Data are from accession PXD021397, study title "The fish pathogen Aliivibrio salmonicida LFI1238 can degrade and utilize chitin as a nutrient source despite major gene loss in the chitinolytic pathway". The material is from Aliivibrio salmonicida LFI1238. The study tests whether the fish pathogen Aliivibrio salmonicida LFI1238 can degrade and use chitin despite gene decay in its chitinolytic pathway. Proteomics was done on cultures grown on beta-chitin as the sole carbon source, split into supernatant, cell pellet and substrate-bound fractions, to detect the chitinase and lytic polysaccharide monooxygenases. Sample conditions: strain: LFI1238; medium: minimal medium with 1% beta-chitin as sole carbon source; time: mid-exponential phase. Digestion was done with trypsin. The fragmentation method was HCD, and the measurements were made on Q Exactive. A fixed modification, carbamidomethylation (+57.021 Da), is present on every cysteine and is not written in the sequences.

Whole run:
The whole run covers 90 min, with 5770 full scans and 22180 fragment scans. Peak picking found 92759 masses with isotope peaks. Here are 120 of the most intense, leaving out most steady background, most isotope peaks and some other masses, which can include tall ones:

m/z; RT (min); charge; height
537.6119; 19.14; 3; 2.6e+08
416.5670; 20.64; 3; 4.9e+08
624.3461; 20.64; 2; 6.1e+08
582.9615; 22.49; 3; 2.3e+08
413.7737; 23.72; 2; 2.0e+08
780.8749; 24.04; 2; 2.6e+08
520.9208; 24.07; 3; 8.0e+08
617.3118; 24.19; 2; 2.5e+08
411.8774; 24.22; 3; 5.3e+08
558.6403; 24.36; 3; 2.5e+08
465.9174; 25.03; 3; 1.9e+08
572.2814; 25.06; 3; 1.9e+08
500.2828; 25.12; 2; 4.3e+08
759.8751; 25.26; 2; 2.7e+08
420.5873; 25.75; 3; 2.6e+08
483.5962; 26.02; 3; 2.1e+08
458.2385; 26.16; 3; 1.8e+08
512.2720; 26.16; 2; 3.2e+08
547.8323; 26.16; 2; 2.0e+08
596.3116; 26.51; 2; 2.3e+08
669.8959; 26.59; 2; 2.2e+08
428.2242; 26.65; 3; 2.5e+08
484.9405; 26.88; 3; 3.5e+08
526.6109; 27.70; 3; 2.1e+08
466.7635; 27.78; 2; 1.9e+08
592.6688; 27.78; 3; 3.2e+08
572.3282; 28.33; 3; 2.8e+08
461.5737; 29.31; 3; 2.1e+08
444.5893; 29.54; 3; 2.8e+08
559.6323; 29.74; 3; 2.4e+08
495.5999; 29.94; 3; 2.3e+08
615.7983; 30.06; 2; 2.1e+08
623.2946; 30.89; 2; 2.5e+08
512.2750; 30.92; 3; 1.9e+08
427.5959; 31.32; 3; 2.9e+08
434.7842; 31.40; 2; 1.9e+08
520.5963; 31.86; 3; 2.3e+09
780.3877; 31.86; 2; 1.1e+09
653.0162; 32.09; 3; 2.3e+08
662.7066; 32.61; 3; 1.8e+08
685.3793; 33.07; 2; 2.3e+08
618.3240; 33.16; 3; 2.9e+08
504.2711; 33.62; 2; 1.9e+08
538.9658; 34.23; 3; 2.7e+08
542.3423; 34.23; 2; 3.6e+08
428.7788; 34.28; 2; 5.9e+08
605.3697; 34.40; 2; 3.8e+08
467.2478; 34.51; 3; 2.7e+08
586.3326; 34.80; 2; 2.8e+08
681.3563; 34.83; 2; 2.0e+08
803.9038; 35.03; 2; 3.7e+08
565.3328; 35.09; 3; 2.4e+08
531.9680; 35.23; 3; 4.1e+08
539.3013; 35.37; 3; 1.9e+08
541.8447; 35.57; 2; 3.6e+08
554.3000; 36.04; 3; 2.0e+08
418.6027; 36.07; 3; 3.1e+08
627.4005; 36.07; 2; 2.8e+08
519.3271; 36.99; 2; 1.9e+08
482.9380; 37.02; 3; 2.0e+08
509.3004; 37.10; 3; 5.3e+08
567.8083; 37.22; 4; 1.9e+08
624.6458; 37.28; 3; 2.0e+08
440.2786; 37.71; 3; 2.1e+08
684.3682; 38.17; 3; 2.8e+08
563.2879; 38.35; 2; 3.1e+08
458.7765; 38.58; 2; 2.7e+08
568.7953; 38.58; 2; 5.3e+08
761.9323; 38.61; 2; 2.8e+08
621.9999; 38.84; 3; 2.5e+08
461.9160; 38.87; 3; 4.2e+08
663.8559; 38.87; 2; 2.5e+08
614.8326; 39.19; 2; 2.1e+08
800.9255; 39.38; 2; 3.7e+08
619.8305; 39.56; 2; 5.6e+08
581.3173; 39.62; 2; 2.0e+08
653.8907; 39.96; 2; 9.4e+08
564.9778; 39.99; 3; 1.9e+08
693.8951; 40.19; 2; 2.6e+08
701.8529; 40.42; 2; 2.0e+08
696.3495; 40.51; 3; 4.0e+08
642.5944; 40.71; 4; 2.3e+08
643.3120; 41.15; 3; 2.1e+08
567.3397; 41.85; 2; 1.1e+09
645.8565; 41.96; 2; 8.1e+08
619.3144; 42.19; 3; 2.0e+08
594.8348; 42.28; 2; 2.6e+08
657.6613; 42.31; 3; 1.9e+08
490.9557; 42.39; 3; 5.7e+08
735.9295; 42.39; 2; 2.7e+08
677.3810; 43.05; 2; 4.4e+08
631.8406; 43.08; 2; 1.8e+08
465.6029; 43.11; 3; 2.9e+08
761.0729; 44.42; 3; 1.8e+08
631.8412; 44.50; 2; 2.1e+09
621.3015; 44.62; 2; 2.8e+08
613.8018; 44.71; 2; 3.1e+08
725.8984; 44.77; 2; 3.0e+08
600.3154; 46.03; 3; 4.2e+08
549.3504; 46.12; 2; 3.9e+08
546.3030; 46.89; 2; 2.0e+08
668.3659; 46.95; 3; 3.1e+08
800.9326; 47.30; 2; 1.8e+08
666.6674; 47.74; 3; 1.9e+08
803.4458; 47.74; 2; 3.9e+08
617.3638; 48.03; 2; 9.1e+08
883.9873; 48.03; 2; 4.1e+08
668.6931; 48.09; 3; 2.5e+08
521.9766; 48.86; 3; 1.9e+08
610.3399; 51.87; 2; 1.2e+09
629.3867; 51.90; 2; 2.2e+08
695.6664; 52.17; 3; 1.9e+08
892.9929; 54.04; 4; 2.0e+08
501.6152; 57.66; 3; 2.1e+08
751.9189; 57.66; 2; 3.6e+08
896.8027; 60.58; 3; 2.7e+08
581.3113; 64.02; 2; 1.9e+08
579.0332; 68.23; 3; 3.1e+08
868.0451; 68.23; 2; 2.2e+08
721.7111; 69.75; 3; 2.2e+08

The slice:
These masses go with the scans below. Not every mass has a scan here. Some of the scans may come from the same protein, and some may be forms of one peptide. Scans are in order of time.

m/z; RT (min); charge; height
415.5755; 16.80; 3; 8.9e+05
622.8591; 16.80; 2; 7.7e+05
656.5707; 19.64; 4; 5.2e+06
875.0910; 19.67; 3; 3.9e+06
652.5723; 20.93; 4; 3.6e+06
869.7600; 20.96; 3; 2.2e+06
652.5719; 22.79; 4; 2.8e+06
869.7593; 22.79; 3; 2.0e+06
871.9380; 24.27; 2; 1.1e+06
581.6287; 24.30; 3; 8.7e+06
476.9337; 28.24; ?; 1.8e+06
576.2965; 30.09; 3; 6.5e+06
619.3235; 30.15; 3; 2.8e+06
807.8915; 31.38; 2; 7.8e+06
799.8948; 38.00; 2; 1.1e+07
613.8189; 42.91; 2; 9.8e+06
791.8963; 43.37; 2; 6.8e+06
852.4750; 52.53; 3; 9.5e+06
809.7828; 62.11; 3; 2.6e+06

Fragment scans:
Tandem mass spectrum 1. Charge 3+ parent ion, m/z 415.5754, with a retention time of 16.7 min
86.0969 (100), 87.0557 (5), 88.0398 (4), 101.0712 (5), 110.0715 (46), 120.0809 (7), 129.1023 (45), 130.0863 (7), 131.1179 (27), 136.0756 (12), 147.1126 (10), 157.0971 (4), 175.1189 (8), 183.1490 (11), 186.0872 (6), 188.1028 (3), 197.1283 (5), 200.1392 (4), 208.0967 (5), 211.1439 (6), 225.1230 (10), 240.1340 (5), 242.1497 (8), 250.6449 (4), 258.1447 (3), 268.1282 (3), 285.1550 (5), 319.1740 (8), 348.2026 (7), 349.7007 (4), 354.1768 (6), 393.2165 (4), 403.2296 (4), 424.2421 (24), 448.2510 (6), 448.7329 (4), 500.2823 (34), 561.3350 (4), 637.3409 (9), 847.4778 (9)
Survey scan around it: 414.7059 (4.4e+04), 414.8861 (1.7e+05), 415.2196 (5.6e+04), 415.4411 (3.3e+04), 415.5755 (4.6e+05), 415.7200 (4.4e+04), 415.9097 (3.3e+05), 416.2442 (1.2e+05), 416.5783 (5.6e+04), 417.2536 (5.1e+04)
Match: LQGVPLHPGAQK
Posterior probability: 99%
Runners-up: none found
Marked peaks:
86.0969 100 L/I immonium
87.0557 5 ?
88.0398 4 ?
101.0712 5 Q immonium
110.0715 46 H immonium
120.0809 7 ?
129.1023 45 y1-H2O
130.0863 7 y1-NH3
131.1179 27 ?
136.0756 12 ?
147.1126 10 y1
157.0971 4 internal GV
175.1189 8 ?
183.1490 11 internal PL-CO
186.0872 6 internal QG
188.1028 3 ?
197.1283 5 internal VP
200.1392 4 ?
208.0967 5 ?
211.1439 6 internal PL
225.1230 10 b2-NH3
240.1340 5 ?
242.1497 8 b2
250.6449 4 y5^2+
258.1447 3 y2-NH3
268.1282 3 ?
285.1550 5 internal QGV
319.1740 8 y6^2+
348.2026 7 internal PLH
349.7007 4 ?
354.1768 6 internal PGAQ
393.2165 4 ?
403.2296 4 y4
424.2421 24 y8^2+
448.2510 6 ?
448.7329 4 ?
500.2823 34 y5
561.3350 4 ?
637.3409 9 y6
847.4778 9 y8

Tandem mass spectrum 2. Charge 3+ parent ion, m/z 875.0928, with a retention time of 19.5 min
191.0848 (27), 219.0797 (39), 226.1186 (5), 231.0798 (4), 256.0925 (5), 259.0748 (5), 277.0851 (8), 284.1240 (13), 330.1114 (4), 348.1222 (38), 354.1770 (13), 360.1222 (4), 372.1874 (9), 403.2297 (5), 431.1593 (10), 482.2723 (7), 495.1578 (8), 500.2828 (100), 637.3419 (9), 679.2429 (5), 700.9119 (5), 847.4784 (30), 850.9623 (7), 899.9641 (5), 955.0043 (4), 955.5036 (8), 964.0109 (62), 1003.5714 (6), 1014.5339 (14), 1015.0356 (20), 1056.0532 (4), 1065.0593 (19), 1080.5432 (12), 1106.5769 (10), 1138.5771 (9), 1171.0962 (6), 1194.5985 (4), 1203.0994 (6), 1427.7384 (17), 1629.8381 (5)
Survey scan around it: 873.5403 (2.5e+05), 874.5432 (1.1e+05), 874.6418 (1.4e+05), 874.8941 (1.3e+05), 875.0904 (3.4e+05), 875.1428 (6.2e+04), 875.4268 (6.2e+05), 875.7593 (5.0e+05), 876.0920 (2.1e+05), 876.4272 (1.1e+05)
Against scan 1, the neutral mass is about 1378.55 Da heavier. The peaks in common include that scan's y4, y5, y6 and y8.
Match: M[Oxidation]AEM[Oxidation]TTPENADRLQGVPLHPGAQK
Posterior probability: 99%
Runners-up: none found
Marked peaks:
191.0848 27 a2
219.0797 39 b2
226.1186 5 internal PGA
231.0798 4 ?
256.0925 5 ?
259.0748 5 internal EM[Oxidation]-H2O
277.0851 8 internal EM[Oxidation]
284.1240 13 b3-CH4SO
330.1114 4 b3-H2O
348.1222 38 b3
354.1770 13 internal PGAQ
360.1222 4 ?
372.1874 9 ?
403.2297 5 y4
431.1593 10 b4-CH4SO
482.2723 7 ?
495.1578 8 b4
500.2828 100 y5
637.3419 9 y6
679.2429 5 b6-H2O
700.9119 5 y13^2+
847.4784 30 y8
850.9623 7 y16^2+
899.9641 5 ?
955.0043 4 y18-H2O^2+
955.5036 8 y18-NH3^2+
964.0109 62 y18^2+
1003.5714 6 y10
1014.5339 14 y19^2+
1015.0356 20 y19^2+ M+1
1056.0532 4 y20-H2O^2+
1065.0593 19 y20^2+
1080.5432 12 ?
1106.5769 10 y21-CH4SO^2+
1138.5771 9 y21^2+
1171.0962 6 y22-CH4SO^2+
1194.5985 4 ?
1203.0994 6 y22^2+
1427.7384 17 ?
1629.8381 5 ?

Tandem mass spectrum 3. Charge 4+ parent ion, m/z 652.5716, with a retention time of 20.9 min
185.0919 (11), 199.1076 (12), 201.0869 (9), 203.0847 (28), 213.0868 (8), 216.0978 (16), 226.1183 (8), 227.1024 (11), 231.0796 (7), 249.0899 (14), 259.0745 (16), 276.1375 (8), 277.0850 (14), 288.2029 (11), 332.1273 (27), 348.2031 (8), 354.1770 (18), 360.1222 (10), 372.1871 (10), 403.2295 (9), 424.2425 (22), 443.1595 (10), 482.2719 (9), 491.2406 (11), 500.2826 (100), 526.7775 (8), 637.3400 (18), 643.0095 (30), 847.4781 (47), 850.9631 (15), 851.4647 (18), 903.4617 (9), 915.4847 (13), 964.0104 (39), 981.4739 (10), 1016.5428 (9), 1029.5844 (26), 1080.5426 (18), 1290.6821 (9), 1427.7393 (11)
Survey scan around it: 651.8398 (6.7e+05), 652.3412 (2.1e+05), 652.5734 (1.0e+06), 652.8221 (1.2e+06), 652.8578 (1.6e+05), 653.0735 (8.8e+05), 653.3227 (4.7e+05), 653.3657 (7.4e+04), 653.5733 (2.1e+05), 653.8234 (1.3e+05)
Relative to scan 2, this peptide measures about 16.00 Da lighter. Shared peaks include that scan's y4, y5, y6, y8, y16^2+ and y18^2+. Moved by the same mass: scan 2's b2 to 203.0847, b3 to 332.1273.
Match: MAEM[Oxidation]TTPENADRLQGVPLHPGAQK
Posterior probability: 90%
Runners-up: none found
Marked peaks:
185.0919 11 ?
199.1076 12 internal TP
201.0869 9 internal AE
203.0847 28 b2
213.0868 8 ?
216.0978 16 ?
226.1183 8 internal PGA
227.1024 11 internal PE
231.0796 7 internal M[Oxidation]T-H2O
249.0899 14 internal M[Oxidation]T
259.0745 16 internal EM[Oxidation]-H2O
276.1375 8 ?
277.0850 14 internal EM[Oxidation]
288.2029 11 ?
332.1273 27 b3
348.2031 8 internal PLH
354.1770 18 internal PGAQ
360.1222 10 ?
372.1871 10 ?
403.2295 9 y4
424.2425 22 y8^2+
443.1595 10 ?
482.2719 9 ?
491.2406 11 ?
500.2826 100 y5
526.7775 8 ?
637.3400 18 y6
643.0095 30 y18^3+
847.4781 47 y8
850.9631 15 y16^2+
851.4647 18 y16^2+ M+1
903.4617 9 ?
915.4847 13 y17^2+
964.0104 39 y18^2+
981.4739 10 ?
1016.5428 9 ?
1029.5844 26 ?
1080.5426 18 ?
1290.6821 9 ?
1427.7393 11 ?

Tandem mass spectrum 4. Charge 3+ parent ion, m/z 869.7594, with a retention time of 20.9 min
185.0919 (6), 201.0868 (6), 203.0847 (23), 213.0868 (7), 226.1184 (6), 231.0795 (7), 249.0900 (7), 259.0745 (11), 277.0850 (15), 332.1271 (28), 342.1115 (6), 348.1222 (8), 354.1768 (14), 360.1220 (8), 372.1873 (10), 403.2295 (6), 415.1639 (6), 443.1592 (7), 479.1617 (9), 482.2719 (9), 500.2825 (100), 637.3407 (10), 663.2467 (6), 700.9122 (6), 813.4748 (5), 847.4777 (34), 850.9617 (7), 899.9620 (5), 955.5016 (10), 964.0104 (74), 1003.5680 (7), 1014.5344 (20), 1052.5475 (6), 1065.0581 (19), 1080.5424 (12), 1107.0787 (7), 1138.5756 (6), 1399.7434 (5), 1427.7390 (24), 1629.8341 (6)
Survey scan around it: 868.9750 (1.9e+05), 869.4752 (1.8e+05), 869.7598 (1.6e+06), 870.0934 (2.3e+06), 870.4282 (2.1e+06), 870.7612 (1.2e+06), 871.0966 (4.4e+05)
The same neutral mass as scan 3, at another charge and at about the same time. The peaks in common include that scan's b2, b3, y4, y5, y6, y8, y16^2+ and y18^2+.
Match: MAEM[Oxidation]TTPENADRLQGVPLHPGAQK
Posterior probability: 99%
Runners-up: none found
Marked peaks:
185.0919 6 ?
201.0868 6 internal AE
203.0847 23 b2
213.0868 7 ?
226.1184 6 internal PGA
231.0795 7 internal M[Oxidation]T-H2O
249.0900 7 internal M[Oxidation]T
259.0745 11 internal EM[Oxidation]-H2O
277.0850 15 internal EM[Oxidation]
332.1271 28 b3
342.1115 6 ?
348.1222 8 internal AEM[Oxidation]
354.1768 14 internal PGAQ
360.1220 8 ?
372.1873 10 ?
403.2295 6 y4
415.1639 6 b4-CH4SO
443.1592 7 ?
479.1617 9 b4
482.2719 9 ?
500.2825 100 y5
637.3407 10 y6
663.2467 6 b6-H2O
700.9122 6 y13^2+
813.4748 5 ?
847.4777 34 y8
850.9617 7 y16^2+
899.9620 5 ?
955.5016 10 y18-NH3^2+
964.0104 74 y18^2+
1003.5680 7 y10
1014.5344 20 y19^2+
1052.5475 6 ?
1065.0581 19 y20^2+
1080.5424 12 ?
1107.0787 7 ?
1138.5756 6 y21^2+
1399.7434 5 ?
1427.7390 24 ?
1629.8341 6 ?

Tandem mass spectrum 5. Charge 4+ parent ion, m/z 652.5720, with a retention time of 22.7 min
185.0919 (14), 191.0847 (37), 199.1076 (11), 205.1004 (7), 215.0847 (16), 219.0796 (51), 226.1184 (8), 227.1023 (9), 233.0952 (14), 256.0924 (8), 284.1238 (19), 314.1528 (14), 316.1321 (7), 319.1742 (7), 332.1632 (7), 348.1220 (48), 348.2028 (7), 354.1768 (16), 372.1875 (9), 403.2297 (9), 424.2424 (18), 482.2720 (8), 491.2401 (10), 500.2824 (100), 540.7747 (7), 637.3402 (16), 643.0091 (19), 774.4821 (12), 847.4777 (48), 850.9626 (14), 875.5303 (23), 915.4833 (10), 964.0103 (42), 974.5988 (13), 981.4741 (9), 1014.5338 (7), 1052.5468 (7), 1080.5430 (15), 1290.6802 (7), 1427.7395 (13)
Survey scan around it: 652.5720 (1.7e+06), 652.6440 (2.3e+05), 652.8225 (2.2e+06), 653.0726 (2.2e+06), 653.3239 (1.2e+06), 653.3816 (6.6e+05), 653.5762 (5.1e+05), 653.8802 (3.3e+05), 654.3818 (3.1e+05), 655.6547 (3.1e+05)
Same precursor as scan 3, but 2 min later. A modification may sit on another residue here, which would move the fragments between the two sites. Shared peaks include that scan's y5, y6, y8, y8^2+, y16^2+, y17^2+, y18^2+ and y18^3+.
Match: M[Oxidation]AEMTTPENADRLQGVPLHPGAQK
Posterior probability: 90%
Runners-up: none found
Marked peaks:
185.0919 14 ?
191.0847 37 a2
199.1076 11 internal TP
205.1004 7 ?
215.0847 16 ?
219.0796 51 b2
226.1184 8 internal PGA
227.1023 9 internal PE
233.0952 14 ?
256.0924 8 ?
284.1238 19 b3-CH4SO
314.1528 14 ?
316.1321 7 ?
319.1742 7 y6^2+
332.1632 7 ?
348.1220 48 b3
348.2028 7 internal PLH
354.1768 16 internal PGAQ
372.1875 9 ?
403.2297 9 y4
424.2424 18 y8^2+
482.2720 8 ?
491.2401 10 ?
500.2824 100 y5
540.7747 7 ?
637.3402 16 y6
643.0091 19 y18^3+
774.4821 12 ?
847.4777 48 y8
850.9626 14 y16^2+
875.5303 23 ?
915.4833 10 y17^2+
964.0103 42 y18^2+
974.5988 13 ?
981.4741 9 ?
1014.5338 7 y19^2+
1052.5468 7 ?
1080.5430 15 ?
1290.6802 7 ?
1427.7395 13 ?
Probable second peptide in the scan: MTVVTGSLTIKR (2+), giving 233.0952 (b2), 332.1632 (b3), 774.4821 (y7), 875.5303 (y8), 974.5988 (y9)

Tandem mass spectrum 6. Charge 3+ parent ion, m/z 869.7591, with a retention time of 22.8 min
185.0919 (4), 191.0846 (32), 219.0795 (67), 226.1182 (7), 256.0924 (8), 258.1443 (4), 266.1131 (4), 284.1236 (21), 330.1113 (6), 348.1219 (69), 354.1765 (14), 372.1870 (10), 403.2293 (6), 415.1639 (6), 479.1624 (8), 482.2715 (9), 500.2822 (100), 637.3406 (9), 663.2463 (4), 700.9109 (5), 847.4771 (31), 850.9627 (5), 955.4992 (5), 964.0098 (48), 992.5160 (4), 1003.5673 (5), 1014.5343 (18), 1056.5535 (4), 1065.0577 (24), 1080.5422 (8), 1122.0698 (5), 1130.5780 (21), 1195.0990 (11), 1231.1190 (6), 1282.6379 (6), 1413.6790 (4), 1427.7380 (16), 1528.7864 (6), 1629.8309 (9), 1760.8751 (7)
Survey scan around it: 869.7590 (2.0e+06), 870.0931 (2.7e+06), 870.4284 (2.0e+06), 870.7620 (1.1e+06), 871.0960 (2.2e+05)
Same precursor as scan 4, but 2 min later. A modification may sit on another residue here, which would move the fragments between the two sites. Recurring here: that scan's y6, y8, y10, y13^2+, y16^2+, y18^2+, y19^2+ and y20^2+.
Match: M[Oxidation]AEMTTPENADRLQGVPLHPGAQK
Posterior probability: 99%
Runners-up: none found
Marked peaks:
185.0919 4 ?
191.0846 32 a2
219.0795 67 b2
226.1182 7 internal PGA
256.0924 8 ?
258.1443 4 y2-NH3
266.1131 4 ?
284.1236 21 b3-CH4SO
330.1113 6 b3-H2O
348.1219 69 b3
354.1765 14 internal PGAQ
372.1870 10 ?
403.2293 6 y4
415.1639 6 b4-CH4SO
479.1624 8 b4
482.2715 9 ?
500.2822 100 y5
637.3406 9 y6
663.2463 4 b6-H2O
700.9109 5 y13^2+
847.4771 31 y8
850.9627 5 y16^2+
955.4992 5 y18-NH3^2+
964.0098 48 y18^2+
992.5160 4 ?
1003.5673 5 y10
1014.5343 18 y19^2+
1056.5535 4 y20-NH3^2+
1065.0577 24 y20^2+
1080.5422 8 ?
1122.0698 5 y21-NH3^2+
1130.5780 21 y21^2+
1195.0990 11 y22^2+
1231.1190 6 ?
1282.6379 6 ?
1413.6790 4 ?
1427.7380 16 ?
1528.7864 6 ?
1629.8309 9 ?
1760.8751 7 ?

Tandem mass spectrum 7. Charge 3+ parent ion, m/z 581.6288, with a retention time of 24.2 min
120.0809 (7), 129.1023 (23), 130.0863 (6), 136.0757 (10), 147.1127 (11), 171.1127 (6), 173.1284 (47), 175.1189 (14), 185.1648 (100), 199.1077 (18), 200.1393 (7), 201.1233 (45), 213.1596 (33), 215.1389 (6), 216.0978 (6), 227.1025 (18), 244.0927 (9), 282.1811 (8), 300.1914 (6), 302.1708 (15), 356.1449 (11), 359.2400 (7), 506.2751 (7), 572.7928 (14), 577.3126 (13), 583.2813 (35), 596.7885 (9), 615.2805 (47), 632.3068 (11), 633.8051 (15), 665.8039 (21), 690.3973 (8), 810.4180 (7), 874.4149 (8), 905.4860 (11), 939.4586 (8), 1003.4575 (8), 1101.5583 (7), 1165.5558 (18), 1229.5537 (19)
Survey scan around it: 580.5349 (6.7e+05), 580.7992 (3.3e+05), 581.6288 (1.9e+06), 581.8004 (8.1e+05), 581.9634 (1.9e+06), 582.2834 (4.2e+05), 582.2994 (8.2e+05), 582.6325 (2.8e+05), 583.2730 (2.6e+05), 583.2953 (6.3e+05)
Match: VLSITPEESAM[Oxidation]FM[Oxidation]KK
Posterior probability: 99%
Runners-up: none found
Marked peaks:
120.0809 7 F immonium
129.1023 23 y1-H2O
130.0863 6 y1-NH3
136.0757 10 ?
147.1127 11 y1
171.1127 6 internal TP-CO
173.1284 47 internal LS-CO
175.1189 14 ?
185.1648 100 a2
199.1077 18 internal TP
200.1393 7 ?
201.1233 45 internal LS
213.1596 33 b2
215.1389 6 internal IT
216.0978 6 ?
227.1025 18 internal PE
244.0927 9 ?
282.1811 8 b3-H2O
300.1914 6 b3
302.1708 15 internal SIT
356.1449 11 internal PEE
359.2400 7 ?
506.2751 7 ?
572.7928 14 ?
577.3126 13 ?
583.2813 35 y10-CH4SO^2+
596.7885 9 ?
615.2805 47 y10^2+
632.3068 11 ?
633.8051 15 y11-CH4SO^2+
665.8039 21 y11^2+
690.3973 8 ?
810.4180 7 y7-CH4SO
874.4149 8 y7
905.4860 11 ?
939.4586 8 y8-CH4SO
1003.4575 8 y8
1101.5583 7 ?
1165.5558 18 y10-CH4SO
1229.5537 19 y10

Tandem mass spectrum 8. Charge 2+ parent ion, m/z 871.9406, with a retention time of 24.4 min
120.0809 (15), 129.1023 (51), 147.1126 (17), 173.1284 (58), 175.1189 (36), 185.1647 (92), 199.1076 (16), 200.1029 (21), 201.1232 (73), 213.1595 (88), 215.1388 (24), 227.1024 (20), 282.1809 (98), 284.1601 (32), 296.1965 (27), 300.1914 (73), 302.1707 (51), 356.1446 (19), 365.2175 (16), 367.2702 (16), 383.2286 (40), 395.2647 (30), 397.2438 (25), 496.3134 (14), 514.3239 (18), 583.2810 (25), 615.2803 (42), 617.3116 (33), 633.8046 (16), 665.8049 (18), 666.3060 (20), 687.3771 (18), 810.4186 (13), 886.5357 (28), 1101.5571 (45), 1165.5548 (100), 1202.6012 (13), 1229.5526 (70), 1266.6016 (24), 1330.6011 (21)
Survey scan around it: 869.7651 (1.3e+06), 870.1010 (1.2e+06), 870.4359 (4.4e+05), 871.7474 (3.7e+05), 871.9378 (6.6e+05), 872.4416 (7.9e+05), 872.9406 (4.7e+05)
Same neutral mass as scan 7, in a different charge state and at about the same time. Recurring here: scan 7's b2, b3, y1, y10, y10^2+ and y11^2+.
Match: VLSITPEESAM[Oxidation]FM[Oxidation]KK
Posterior probability: 90%
Runners-up: none found
Marked peaks:
120.0809 15 F immonium
129.1023 51 y1-H2O
147.1126 17 y1
173.1284 58 internal LS-CO
175.1189 36 ?
185.1647 92 a2
199.1076 16 internal TP
200.1029 21 ?
201.1232 73 internal LS
213.1595 88 b2
215.1388 24 internal IT
227.1024 20 internal PE
282.1809 98 b3-H2O
284.1601 32 internal SIT-H2O
296.1965 27 ?
300.1914 73 b3
302.1707 51 internal SIT
356.1446 19 internal PEE
365.2175 16 ?
367.2702 16 ?
383.2286 40 ?
395.2647 30 b4-H2O
397.2438 25 ?
496.3134 14 b5-H2O
514.3239 18 b5
583.2810 25 y10-CH4SO^2+
615.2803 42 y10^2+
617.3116 33 ?
633.8046 16 y11-CH4SO^2+
665.8049 18 y11^2+
666.3060 20 y11^2+ M+1
687.3771 18 ?
810.4186 13 y7-CH4SO
886.5357 28 ?
1101.5571 45 ?
1165.5548 100 y10-CH4SO
1202.6012 13 ?
1229.5526 70 y10
1266.6016 24 y11-CH4SO
1330.6011 21 y11

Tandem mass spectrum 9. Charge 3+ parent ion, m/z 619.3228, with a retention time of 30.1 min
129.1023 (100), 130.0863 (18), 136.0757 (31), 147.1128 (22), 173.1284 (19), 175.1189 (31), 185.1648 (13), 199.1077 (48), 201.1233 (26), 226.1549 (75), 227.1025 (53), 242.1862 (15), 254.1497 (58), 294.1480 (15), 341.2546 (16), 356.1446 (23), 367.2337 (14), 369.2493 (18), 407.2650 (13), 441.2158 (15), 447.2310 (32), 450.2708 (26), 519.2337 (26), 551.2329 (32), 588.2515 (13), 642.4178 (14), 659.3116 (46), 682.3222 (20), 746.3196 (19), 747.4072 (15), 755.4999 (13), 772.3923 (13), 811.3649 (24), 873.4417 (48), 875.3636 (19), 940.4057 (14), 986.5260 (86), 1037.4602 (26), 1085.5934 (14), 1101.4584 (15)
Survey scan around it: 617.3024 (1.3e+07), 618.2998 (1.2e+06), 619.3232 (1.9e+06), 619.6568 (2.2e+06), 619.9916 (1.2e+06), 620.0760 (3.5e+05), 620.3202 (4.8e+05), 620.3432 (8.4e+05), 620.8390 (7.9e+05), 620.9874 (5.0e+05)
Match: IKVLSITPEESAM[Oxidation]FM[Oxidation]K
Posterior probability: 98%
Runners-up: none found
Marked peaks:
129.1023 100 y1-H2O
130.0863 18 y1-NH3
136.0757 31 ?
147.1128 22 y1
173.1284 19 ?
175.1189 31 ?
185.1648 13 ?
199.1077 48 ?
201.1233 26 ?
226.1549 75 ?
227.1025 53 ?
242.1862 15 b2
254.1497 58 ?
294.1480 15 y2
341.2546 16 b3
356.1446 23 internal PEE
367.2337 14 ?
369.2493 18 b7-H2O^2+
407.2650 13 ?
441.2158 15 y3
447.2310 32 ?
450.2708 26 ?
519.2337 26 y9-CH4SO^2+
551.2329 32 y9^2+
588.2515 13 y4
642.4178 14 ?
659.3116 46 ?
682.3222 20 y6-CH4SO
746.3196 19 y6
747.4072 15 ?
755.4999 13 b7
772.3923 13 ?
811.3649 24 y7-CH4SO
873.4417 48 ?
875.3636 19 y7
940.4057 14 y8-CH4SO
986.5260 86 ?
1037.4602 26 y9-CH4SO
1085.5934 14 ?
1101.4584 15 y9

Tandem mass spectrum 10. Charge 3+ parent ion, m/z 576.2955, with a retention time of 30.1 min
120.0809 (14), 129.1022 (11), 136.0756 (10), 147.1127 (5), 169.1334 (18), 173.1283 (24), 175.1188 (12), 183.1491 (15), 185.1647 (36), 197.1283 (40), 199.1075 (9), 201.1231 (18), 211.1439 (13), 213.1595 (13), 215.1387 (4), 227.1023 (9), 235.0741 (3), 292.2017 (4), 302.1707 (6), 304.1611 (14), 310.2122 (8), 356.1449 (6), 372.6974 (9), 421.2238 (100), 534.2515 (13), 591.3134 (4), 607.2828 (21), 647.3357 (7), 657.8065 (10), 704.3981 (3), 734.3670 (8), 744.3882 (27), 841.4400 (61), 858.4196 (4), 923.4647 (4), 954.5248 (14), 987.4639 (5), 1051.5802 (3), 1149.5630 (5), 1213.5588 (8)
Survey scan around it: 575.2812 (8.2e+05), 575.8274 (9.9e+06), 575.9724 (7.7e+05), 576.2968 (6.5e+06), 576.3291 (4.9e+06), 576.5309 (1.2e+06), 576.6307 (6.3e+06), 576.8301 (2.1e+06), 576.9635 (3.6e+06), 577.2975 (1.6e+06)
Match: VLSITPEESAM[Oxidation]FMKK
Posterior probability: 45%
Runners-up: VLSITPEESAMFM[Oxidation]KK (prob. 40%)
The fragments leave the site open.
Marked peaks under the best match:
120.0809 14 F immonium
129.1022 11 y1-H2O
136.0756 10 ?
147.1127 5 y1
169.1334 18 ?
173.1283 24 ?
175.1188 12 ?
183.1491 15 ?
185.1647 36 a2
197.1283 40 ?
199.1075 9 ?
201.1231 18 ?
211.1439 13 ?
213.1595 13 b2
215.1387 4 ?
227.1023 9 ?
235.0741 3 ?
292.2017 4 ?
302.1707 6 ?
304.1611 14 ?
310.2122 8 ?
356.1449 6 ?
372.6974 9 ?
421.2238 100 ?
534.2515 13 ?
591.3134 4 ?
607.2828 21 y10^2+
647.3357 7 ?
657.8065 10 y11^2+
704.3981 3 ?
734.3670 8 ?
744.3882 27 ?
841.4400 61 ?
858.4196 4 y7
923.4647 4 y8-CH4SO
954.5248 14 ?
987.4639 5 y8
1051.5802 3 ?
1149.5630 5 y10-CH4SO
1213.5588 8 y10
Probable second peptide in the scan: VPLPPLTEER (2+), giving 175.1188 (y1), 197.1283 (b2), 304.1611 (y2), 310.2122 (b3), 534.2515 (y4), 647.3357 (y5), 744.3882 (y6), 841.4400 (y7), 954.5248 (y8), 1051.5802 (y9)

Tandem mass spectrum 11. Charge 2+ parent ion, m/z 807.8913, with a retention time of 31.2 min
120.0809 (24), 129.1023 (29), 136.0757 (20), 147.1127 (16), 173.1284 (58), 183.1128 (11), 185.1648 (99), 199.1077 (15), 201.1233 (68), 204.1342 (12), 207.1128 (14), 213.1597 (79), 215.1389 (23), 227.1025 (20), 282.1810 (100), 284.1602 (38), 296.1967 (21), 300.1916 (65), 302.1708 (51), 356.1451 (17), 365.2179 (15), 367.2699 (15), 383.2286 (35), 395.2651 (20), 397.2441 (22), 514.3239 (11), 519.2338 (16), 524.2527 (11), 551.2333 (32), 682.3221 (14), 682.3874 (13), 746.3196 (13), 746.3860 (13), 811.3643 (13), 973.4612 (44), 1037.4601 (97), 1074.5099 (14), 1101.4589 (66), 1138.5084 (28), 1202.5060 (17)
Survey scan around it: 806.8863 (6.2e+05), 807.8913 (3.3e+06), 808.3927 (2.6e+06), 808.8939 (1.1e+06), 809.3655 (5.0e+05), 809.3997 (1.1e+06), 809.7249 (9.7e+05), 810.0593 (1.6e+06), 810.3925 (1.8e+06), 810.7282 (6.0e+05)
Against scan 7, this peptide measures about 128.10 Da lighter. Shared peaks include that scan's b2, b3 and y1. Moved by the same mass, divided by the ion's charge: scan 7's y7 to 746.3196 (y6 here), y10 to 1101.4589 (y9 here), y10^2+ to 551.2333 (y9^2+ here).
Match: VLSITPEESAM[Oxidation]FM[Oxidation]K
Posterior probability: 90%
Runners-up: none found
Marked peaks:
120.0809 24 F immonium
129.1023 29 y1-H2O
136.0757 20 ?
147.1127 16 y1
173.1284 58 internal LS-CO
183.1128 11 internal LS-H2O
185.1648 99 a2
199.1077 15 internal TP
201.1233 68 internal LS
204.1342 12 ?
207.1128 14 ?
213.1597 79 b2
215.1389 23 internal IT
227.1025 20 internal PE
282.1810 100 b3-H2O
284.1602 38 internal SIT-H2O
296.1967 21 ?
300.1916 65 b3
302.1708 51 internal SIT
356.1451 17 internal PEE
365.2179 15 ?
367.2699 15 ?
383.2286 35 ?
395.2651 20 b4-H2O
397.2441 22 ?
514.3239 11 b5
519.2338 16 y9-CH4SO^2+
524.2527 11 y4-CH4SO
551.2333 32 y9^2+
682.3221 14 y6-CH4SO
682.3874 13 ?
746.3196 13 y6
746.3860 13 ?
811.3643 13 y7-CH4SO
973.4612 44 ?
1037.4601 97 y9-CH4SO
1074.5099 14 ?
1101.4589 66 y9
1138.5084 28 y10-CH4SO
1202.5060 17 y10

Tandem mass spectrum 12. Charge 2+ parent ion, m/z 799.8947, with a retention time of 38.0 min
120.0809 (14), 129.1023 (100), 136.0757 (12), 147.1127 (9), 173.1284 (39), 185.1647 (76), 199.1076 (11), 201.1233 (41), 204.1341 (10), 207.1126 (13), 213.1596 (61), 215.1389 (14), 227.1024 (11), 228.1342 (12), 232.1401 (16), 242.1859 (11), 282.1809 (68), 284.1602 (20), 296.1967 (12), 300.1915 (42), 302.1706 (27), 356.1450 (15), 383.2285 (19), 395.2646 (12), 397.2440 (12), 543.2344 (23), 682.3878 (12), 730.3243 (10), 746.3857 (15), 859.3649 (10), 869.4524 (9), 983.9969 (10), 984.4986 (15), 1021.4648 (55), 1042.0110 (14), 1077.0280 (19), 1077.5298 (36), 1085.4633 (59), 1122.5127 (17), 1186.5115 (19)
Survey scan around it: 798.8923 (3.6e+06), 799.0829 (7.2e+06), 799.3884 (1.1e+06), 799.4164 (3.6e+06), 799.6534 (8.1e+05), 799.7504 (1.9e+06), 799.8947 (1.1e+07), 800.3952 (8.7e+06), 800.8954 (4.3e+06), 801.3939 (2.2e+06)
Match: VLSITPEESAM[Oxidation]FMK
Posterior probability: 50%
Runners-up: VLSITPEESAMFM[Oxidation]K (prob. 50%)
The fragments leave the site open.
Marked peaks under the best match:
120.0809 14 F immonium
129.1023 100 y1-H2O
136.0757 12 ?
147.1127 9 y1
173.1284 39 internal LS-CO
185.1647 76 a2
199.1076 11 internal TP
201.1233 41 internal LS
204.1341 10 ?
207.1126 13 ?
213.1596 61 b2
215.1389 14 internal IT
227.1024 11 internal PE
228.1342 12 ?
232.1401 16 ?
242.1859 11 ?
282.1809 68 b3-H2O
284.1602 20 internal SIT-H2O
296.1967 12 ?
300.1915 42 b3
302.1706 27 internal SIT
356.1450 15 internal PEE
383.2285 19 ?
395.2646 12 b4-H2O
397.2440 12 ?
543.2344 23 y9^2+
682.3878 12 ?
730.3243 10 y6
746.3857 15 ?
859.3649 10 y7
869.4524 9 b8
983.9969 10 ?
984.4986 15 ?
1021.4648 55 y9-CH4SO
1042.0110 14 ?
1077.0280 19 ?
1077.5298 36 ?
1085.4633 59 y9
1122.5127 17 y10-CH4SO
1186.5115 19 y10

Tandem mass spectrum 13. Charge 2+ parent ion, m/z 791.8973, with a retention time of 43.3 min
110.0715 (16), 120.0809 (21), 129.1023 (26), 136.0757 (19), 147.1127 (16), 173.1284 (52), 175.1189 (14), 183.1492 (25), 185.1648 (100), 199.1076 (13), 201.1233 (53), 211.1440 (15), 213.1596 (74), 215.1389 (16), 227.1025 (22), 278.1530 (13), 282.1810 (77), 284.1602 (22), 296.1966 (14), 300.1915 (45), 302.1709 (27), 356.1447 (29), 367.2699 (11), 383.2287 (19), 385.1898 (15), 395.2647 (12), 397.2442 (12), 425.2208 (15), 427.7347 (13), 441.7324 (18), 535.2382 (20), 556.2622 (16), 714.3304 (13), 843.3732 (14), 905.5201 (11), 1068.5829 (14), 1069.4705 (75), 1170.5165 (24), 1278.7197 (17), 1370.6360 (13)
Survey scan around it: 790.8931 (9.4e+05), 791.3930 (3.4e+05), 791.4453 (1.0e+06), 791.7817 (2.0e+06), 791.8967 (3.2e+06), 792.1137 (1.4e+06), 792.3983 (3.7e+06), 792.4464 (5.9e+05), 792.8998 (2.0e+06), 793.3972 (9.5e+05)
Against scan 11, the neutral mass is about 31.99 Da lighter. Shared peaks include scan 11's b2, b3 and y1. Moved by the same mass, divided by the ion's charge: scan 11's y6 to 714.3304, y9 to 1069.4705, y9^2+ to 535.2382, y10 to 1170.5165.
Match: VLSITPEESAMFMK
Posterior probability: 99%
Runners-up: none found
Marked peaks:
110.0715 16 ?
120.0809 21 F immonium
129.1023 26 y1-H2O
136.0757 19 ?
147.1127 16 y1
173.1284 52 internal LS-CO
175.1189 14 ?
183.1492 25 ?
185.1648 100 a2
199.1076 13 internal TP
201.1233 53 internal LS
211.1440 15 ?
213.1596 74 b2
215.1389 16 internal IT
227.1025 22 internal PE
278.1530 13 y2
282.1810 77 b3-H2O
284.1602 22 internal SIT-H2O
296.1966 14 ?
300.1915 45 b3
302.1709 27 internal SIT
356.1447 29 internal PEE
367.2699 11 ?
383.2287 19 ?
385.1898 15 ?
395.2647 12 b4-H2O
397.2442 12 ?
425.2208 15 y3
427.7347 13 ?
441.7324 18 ?
535.2382 20 y9^2+
556.2622 16 y4
714.3304 13 y6
843.3732 14 y7
905.5201 11 ?
1068.5829 14 ?
1069.4705 75 y9
1170.5165 24 y10
1278.7197 17 ?
1370.6360 13 y12

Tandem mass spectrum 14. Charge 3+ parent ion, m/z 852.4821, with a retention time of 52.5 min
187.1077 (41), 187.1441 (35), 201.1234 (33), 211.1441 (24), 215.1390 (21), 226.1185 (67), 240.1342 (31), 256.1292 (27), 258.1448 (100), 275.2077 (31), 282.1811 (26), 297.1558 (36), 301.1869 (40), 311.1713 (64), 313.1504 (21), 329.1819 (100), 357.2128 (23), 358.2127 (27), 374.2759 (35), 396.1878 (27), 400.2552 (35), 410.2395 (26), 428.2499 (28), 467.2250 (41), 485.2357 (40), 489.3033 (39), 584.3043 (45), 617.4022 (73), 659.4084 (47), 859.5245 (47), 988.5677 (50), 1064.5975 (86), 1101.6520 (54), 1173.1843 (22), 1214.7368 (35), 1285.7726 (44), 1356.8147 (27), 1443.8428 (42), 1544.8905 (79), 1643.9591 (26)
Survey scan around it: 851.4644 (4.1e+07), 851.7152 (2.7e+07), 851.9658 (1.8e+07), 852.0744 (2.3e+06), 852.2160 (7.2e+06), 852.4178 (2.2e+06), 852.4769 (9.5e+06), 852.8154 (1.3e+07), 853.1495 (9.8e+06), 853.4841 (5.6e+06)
Match: VSLGAPASGTAVTSAALLESLGIDVKK
Posterior probability: 99%
Runners-up: none found
Marked peaks:
187.1077 41 b2
187.1441 35 ?
201.1234 33 internal SL
211.1441 24 ?
215.1390 21 ?
226.1185 67 internal GAP
240.1342 31 internal APA
256.1292 27 internal PAS
258.1448 100 internal SLG
275.2077 31 y2
282.1811 26 b3-H2O
297.1558 36 internal GAPA
301.1869 40 ?
311.1713 64 ?
313.1504 21 internal PASG
329.1819 100 internal SLGA
357.2128 23 b4
358.2127 27 ?
374.2759 35 y3
396.1878 27 ?
400.2552 35 a5
410.2395 26 b5-H2O
428.2499 28 b5
467.2250 41 ?
485.2357 40 internal PASGTA
489.3033 39 y4
584.3043 45 ?
617.4022 73 ?
659.4084 47 y6
859.5245 47 y8
988.5677 50 y9
1064.5975 86 y22^2+
1101.6520 54 y10
1173.1843 22 ?
1214.7368 35 y11
1285.7726 44 y12
1356.8147 27 y13
1443.8428 42 y14
1544.8905 79 y15
1643.9591 26 y16

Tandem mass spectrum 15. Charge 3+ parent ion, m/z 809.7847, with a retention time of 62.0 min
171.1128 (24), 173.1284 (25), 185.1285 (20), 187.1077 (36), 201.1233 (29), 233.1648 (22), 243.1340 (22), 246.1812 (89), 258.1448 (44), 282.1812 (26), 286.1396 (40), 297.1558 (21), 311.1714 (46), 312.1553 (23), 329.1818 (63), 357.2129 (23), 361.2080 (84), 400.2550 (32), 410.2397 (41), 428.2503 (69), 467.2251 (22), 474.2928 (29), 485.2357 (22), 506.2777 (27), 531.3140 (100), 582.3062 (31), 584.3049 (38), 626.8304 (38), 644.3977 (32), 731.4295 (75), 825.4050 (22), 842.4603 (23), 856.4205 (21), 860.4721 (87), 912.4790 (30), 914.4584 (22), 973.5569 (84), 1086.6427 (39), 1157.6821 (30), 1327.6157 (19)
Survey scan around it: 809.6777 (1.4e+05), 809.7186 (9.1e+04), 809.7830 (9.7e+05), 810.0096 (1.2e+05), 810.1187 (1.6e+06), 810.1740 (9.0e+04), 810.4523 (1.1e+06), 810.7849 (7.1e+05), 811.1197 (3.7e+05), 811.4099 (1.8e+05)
Relative to scan 14, the neutral mass is about 128.09 Da lighter. Recurring here: scan 14's b2, b4 and b5. Moved by the same mass: scan 14's y3 to 246.1812 (y2 here), y4 to 361.2080 (y3 here), y6 to 531.3140 (y5 here), y8 to 731.4295 (y7 here), y9 to 860.4721 (y8 here).
Match: VSLGAPASGTAVTSAALLESLGIDVK
Posterior probability: 99%
Runners-up: none found
Marked peaks:
171.1128 24 internal LG
173.1284 25 internal SL-CO
185.1285 20 internal AL
187.1077 36 b2
201.1233 29 internal SL
233.1648 22 ?
243.1340 22 internal LE
246.1812 89 y2
258.1448 44 internal SLG
282.1812 26 b3-H2O
286.1396 40 internal GID
297.1558 21 internal GAPA
311.1714 46 ?
312.1553 23 ?
329.1818 63 internal SLGA
357.2129 23 b4
361.2080 84 y3
400.2550 32 a5
410.2397 41 b5-H2O
428.2503 69 b5
467.2251 22 ?
474.2928 29 y4
485.2357 22 internal PASGTA
506.2777 27 ?
531.3140 100 y5
582.3062 31 ?
584.3049 38 ?
626.8304 38 ?
644.3977 32 y6
731.4295 75 y7
825.4050 22 ?
842.4603 23 y8-H2O
856.4205 21 ?
860.4721 87 y8
912.4790 30 b11
914.4584 22 ?
973.5569 84 y9
1086.6427 39 y10
1157.6821 30 y11
1327.6157 19 ?

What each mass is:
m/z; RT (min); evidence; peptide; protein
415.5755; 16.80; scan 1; LQGVPLHPGAQK; Immunogenic protein (B6EJP9)
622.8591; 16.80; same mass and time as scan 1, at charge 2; LQGVPLHPGAQK; Immunogenic protein (B6EJP9)
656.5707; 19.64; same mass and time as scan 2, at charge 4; M[Oxidation]AEM[Oxidation]TTPENADRLQGVPLHPGAQK; Immunogenic protein (B6EJP9)
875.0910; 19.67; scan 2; M[Oxidation]AEM[Oxidation]TTPENADRLQGVPLHPGAQK; Immunogenic protein (B6EJP9)
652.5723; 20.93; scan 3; MAEM[Oxidation]TTPENADRLQGVPLHPGAQK; Immunogenic protein (B6EJP9)
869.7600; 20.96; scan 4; MAEM[Oxidation]TTPENADRLQGVPLHPGAQK; Immunogenic protein (B6EJP9)
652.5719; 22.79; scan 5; M[Oxidation]AEMTTPENADRLQGVPLHPGAQK; Immunogenic protein (B6EJP9)
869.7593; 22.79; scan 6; M[Oxidation]AEMTTPENADRLQGVPLHPGAQK; Immunogenic protein (B6EJP9)
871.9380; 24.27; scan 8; VLSITPEESAM[Oxidation]FM[Oxidation]KK; Immunogenic protein (B6EJP9)
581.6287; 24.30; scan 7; VLSITPEESAM[Oxidation]FM[Oxidation]KK; Immunogenic protein (B6EJP9)
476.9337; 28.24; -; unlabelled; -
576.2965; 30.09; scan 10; VLSITPEESAM[Oxidation]FMKK (site uncertain); Immunogenic protein (B6EJP9)
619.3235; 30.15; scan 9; IKVLSITPEESAM[Oxidation]FM[Oxidation]K; Immunogenic protein (B6EJP9)
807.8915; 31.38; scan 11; VLSITPEESAM[Oxidation]FM[Oxidation]K; Immunogenic protein (B6EJP9)
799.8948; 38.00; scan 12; VLSITPEESAM[Oxidation]FMK (site uncertain); Immunogenic protein (B6EJP9)
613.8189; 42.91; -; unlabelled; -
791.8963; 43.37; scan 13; VLSITPEESAMFMK; Immunogenic protein (B6EJP9)
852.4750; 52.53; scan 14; VSLGAPASGTAVTSAALLESLGIDVKK; Immunogenic protein (B6EJP9)
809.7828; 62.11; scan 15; VSLGAPASGTAVTSAALLESLGIDVK; Immunogenic protein (B6EJP9)

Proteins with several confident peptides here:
- Scans 1, 2, 3, 4, 5, 6, 7, 8, 9, 10, 11, 12, 13, 14 and 15: 7 peptides of Immunogenic protein (VSAL_I1229, B6EJP9). These scans cover residues 134-160, 204-220 and 280-303 of its 310 residues.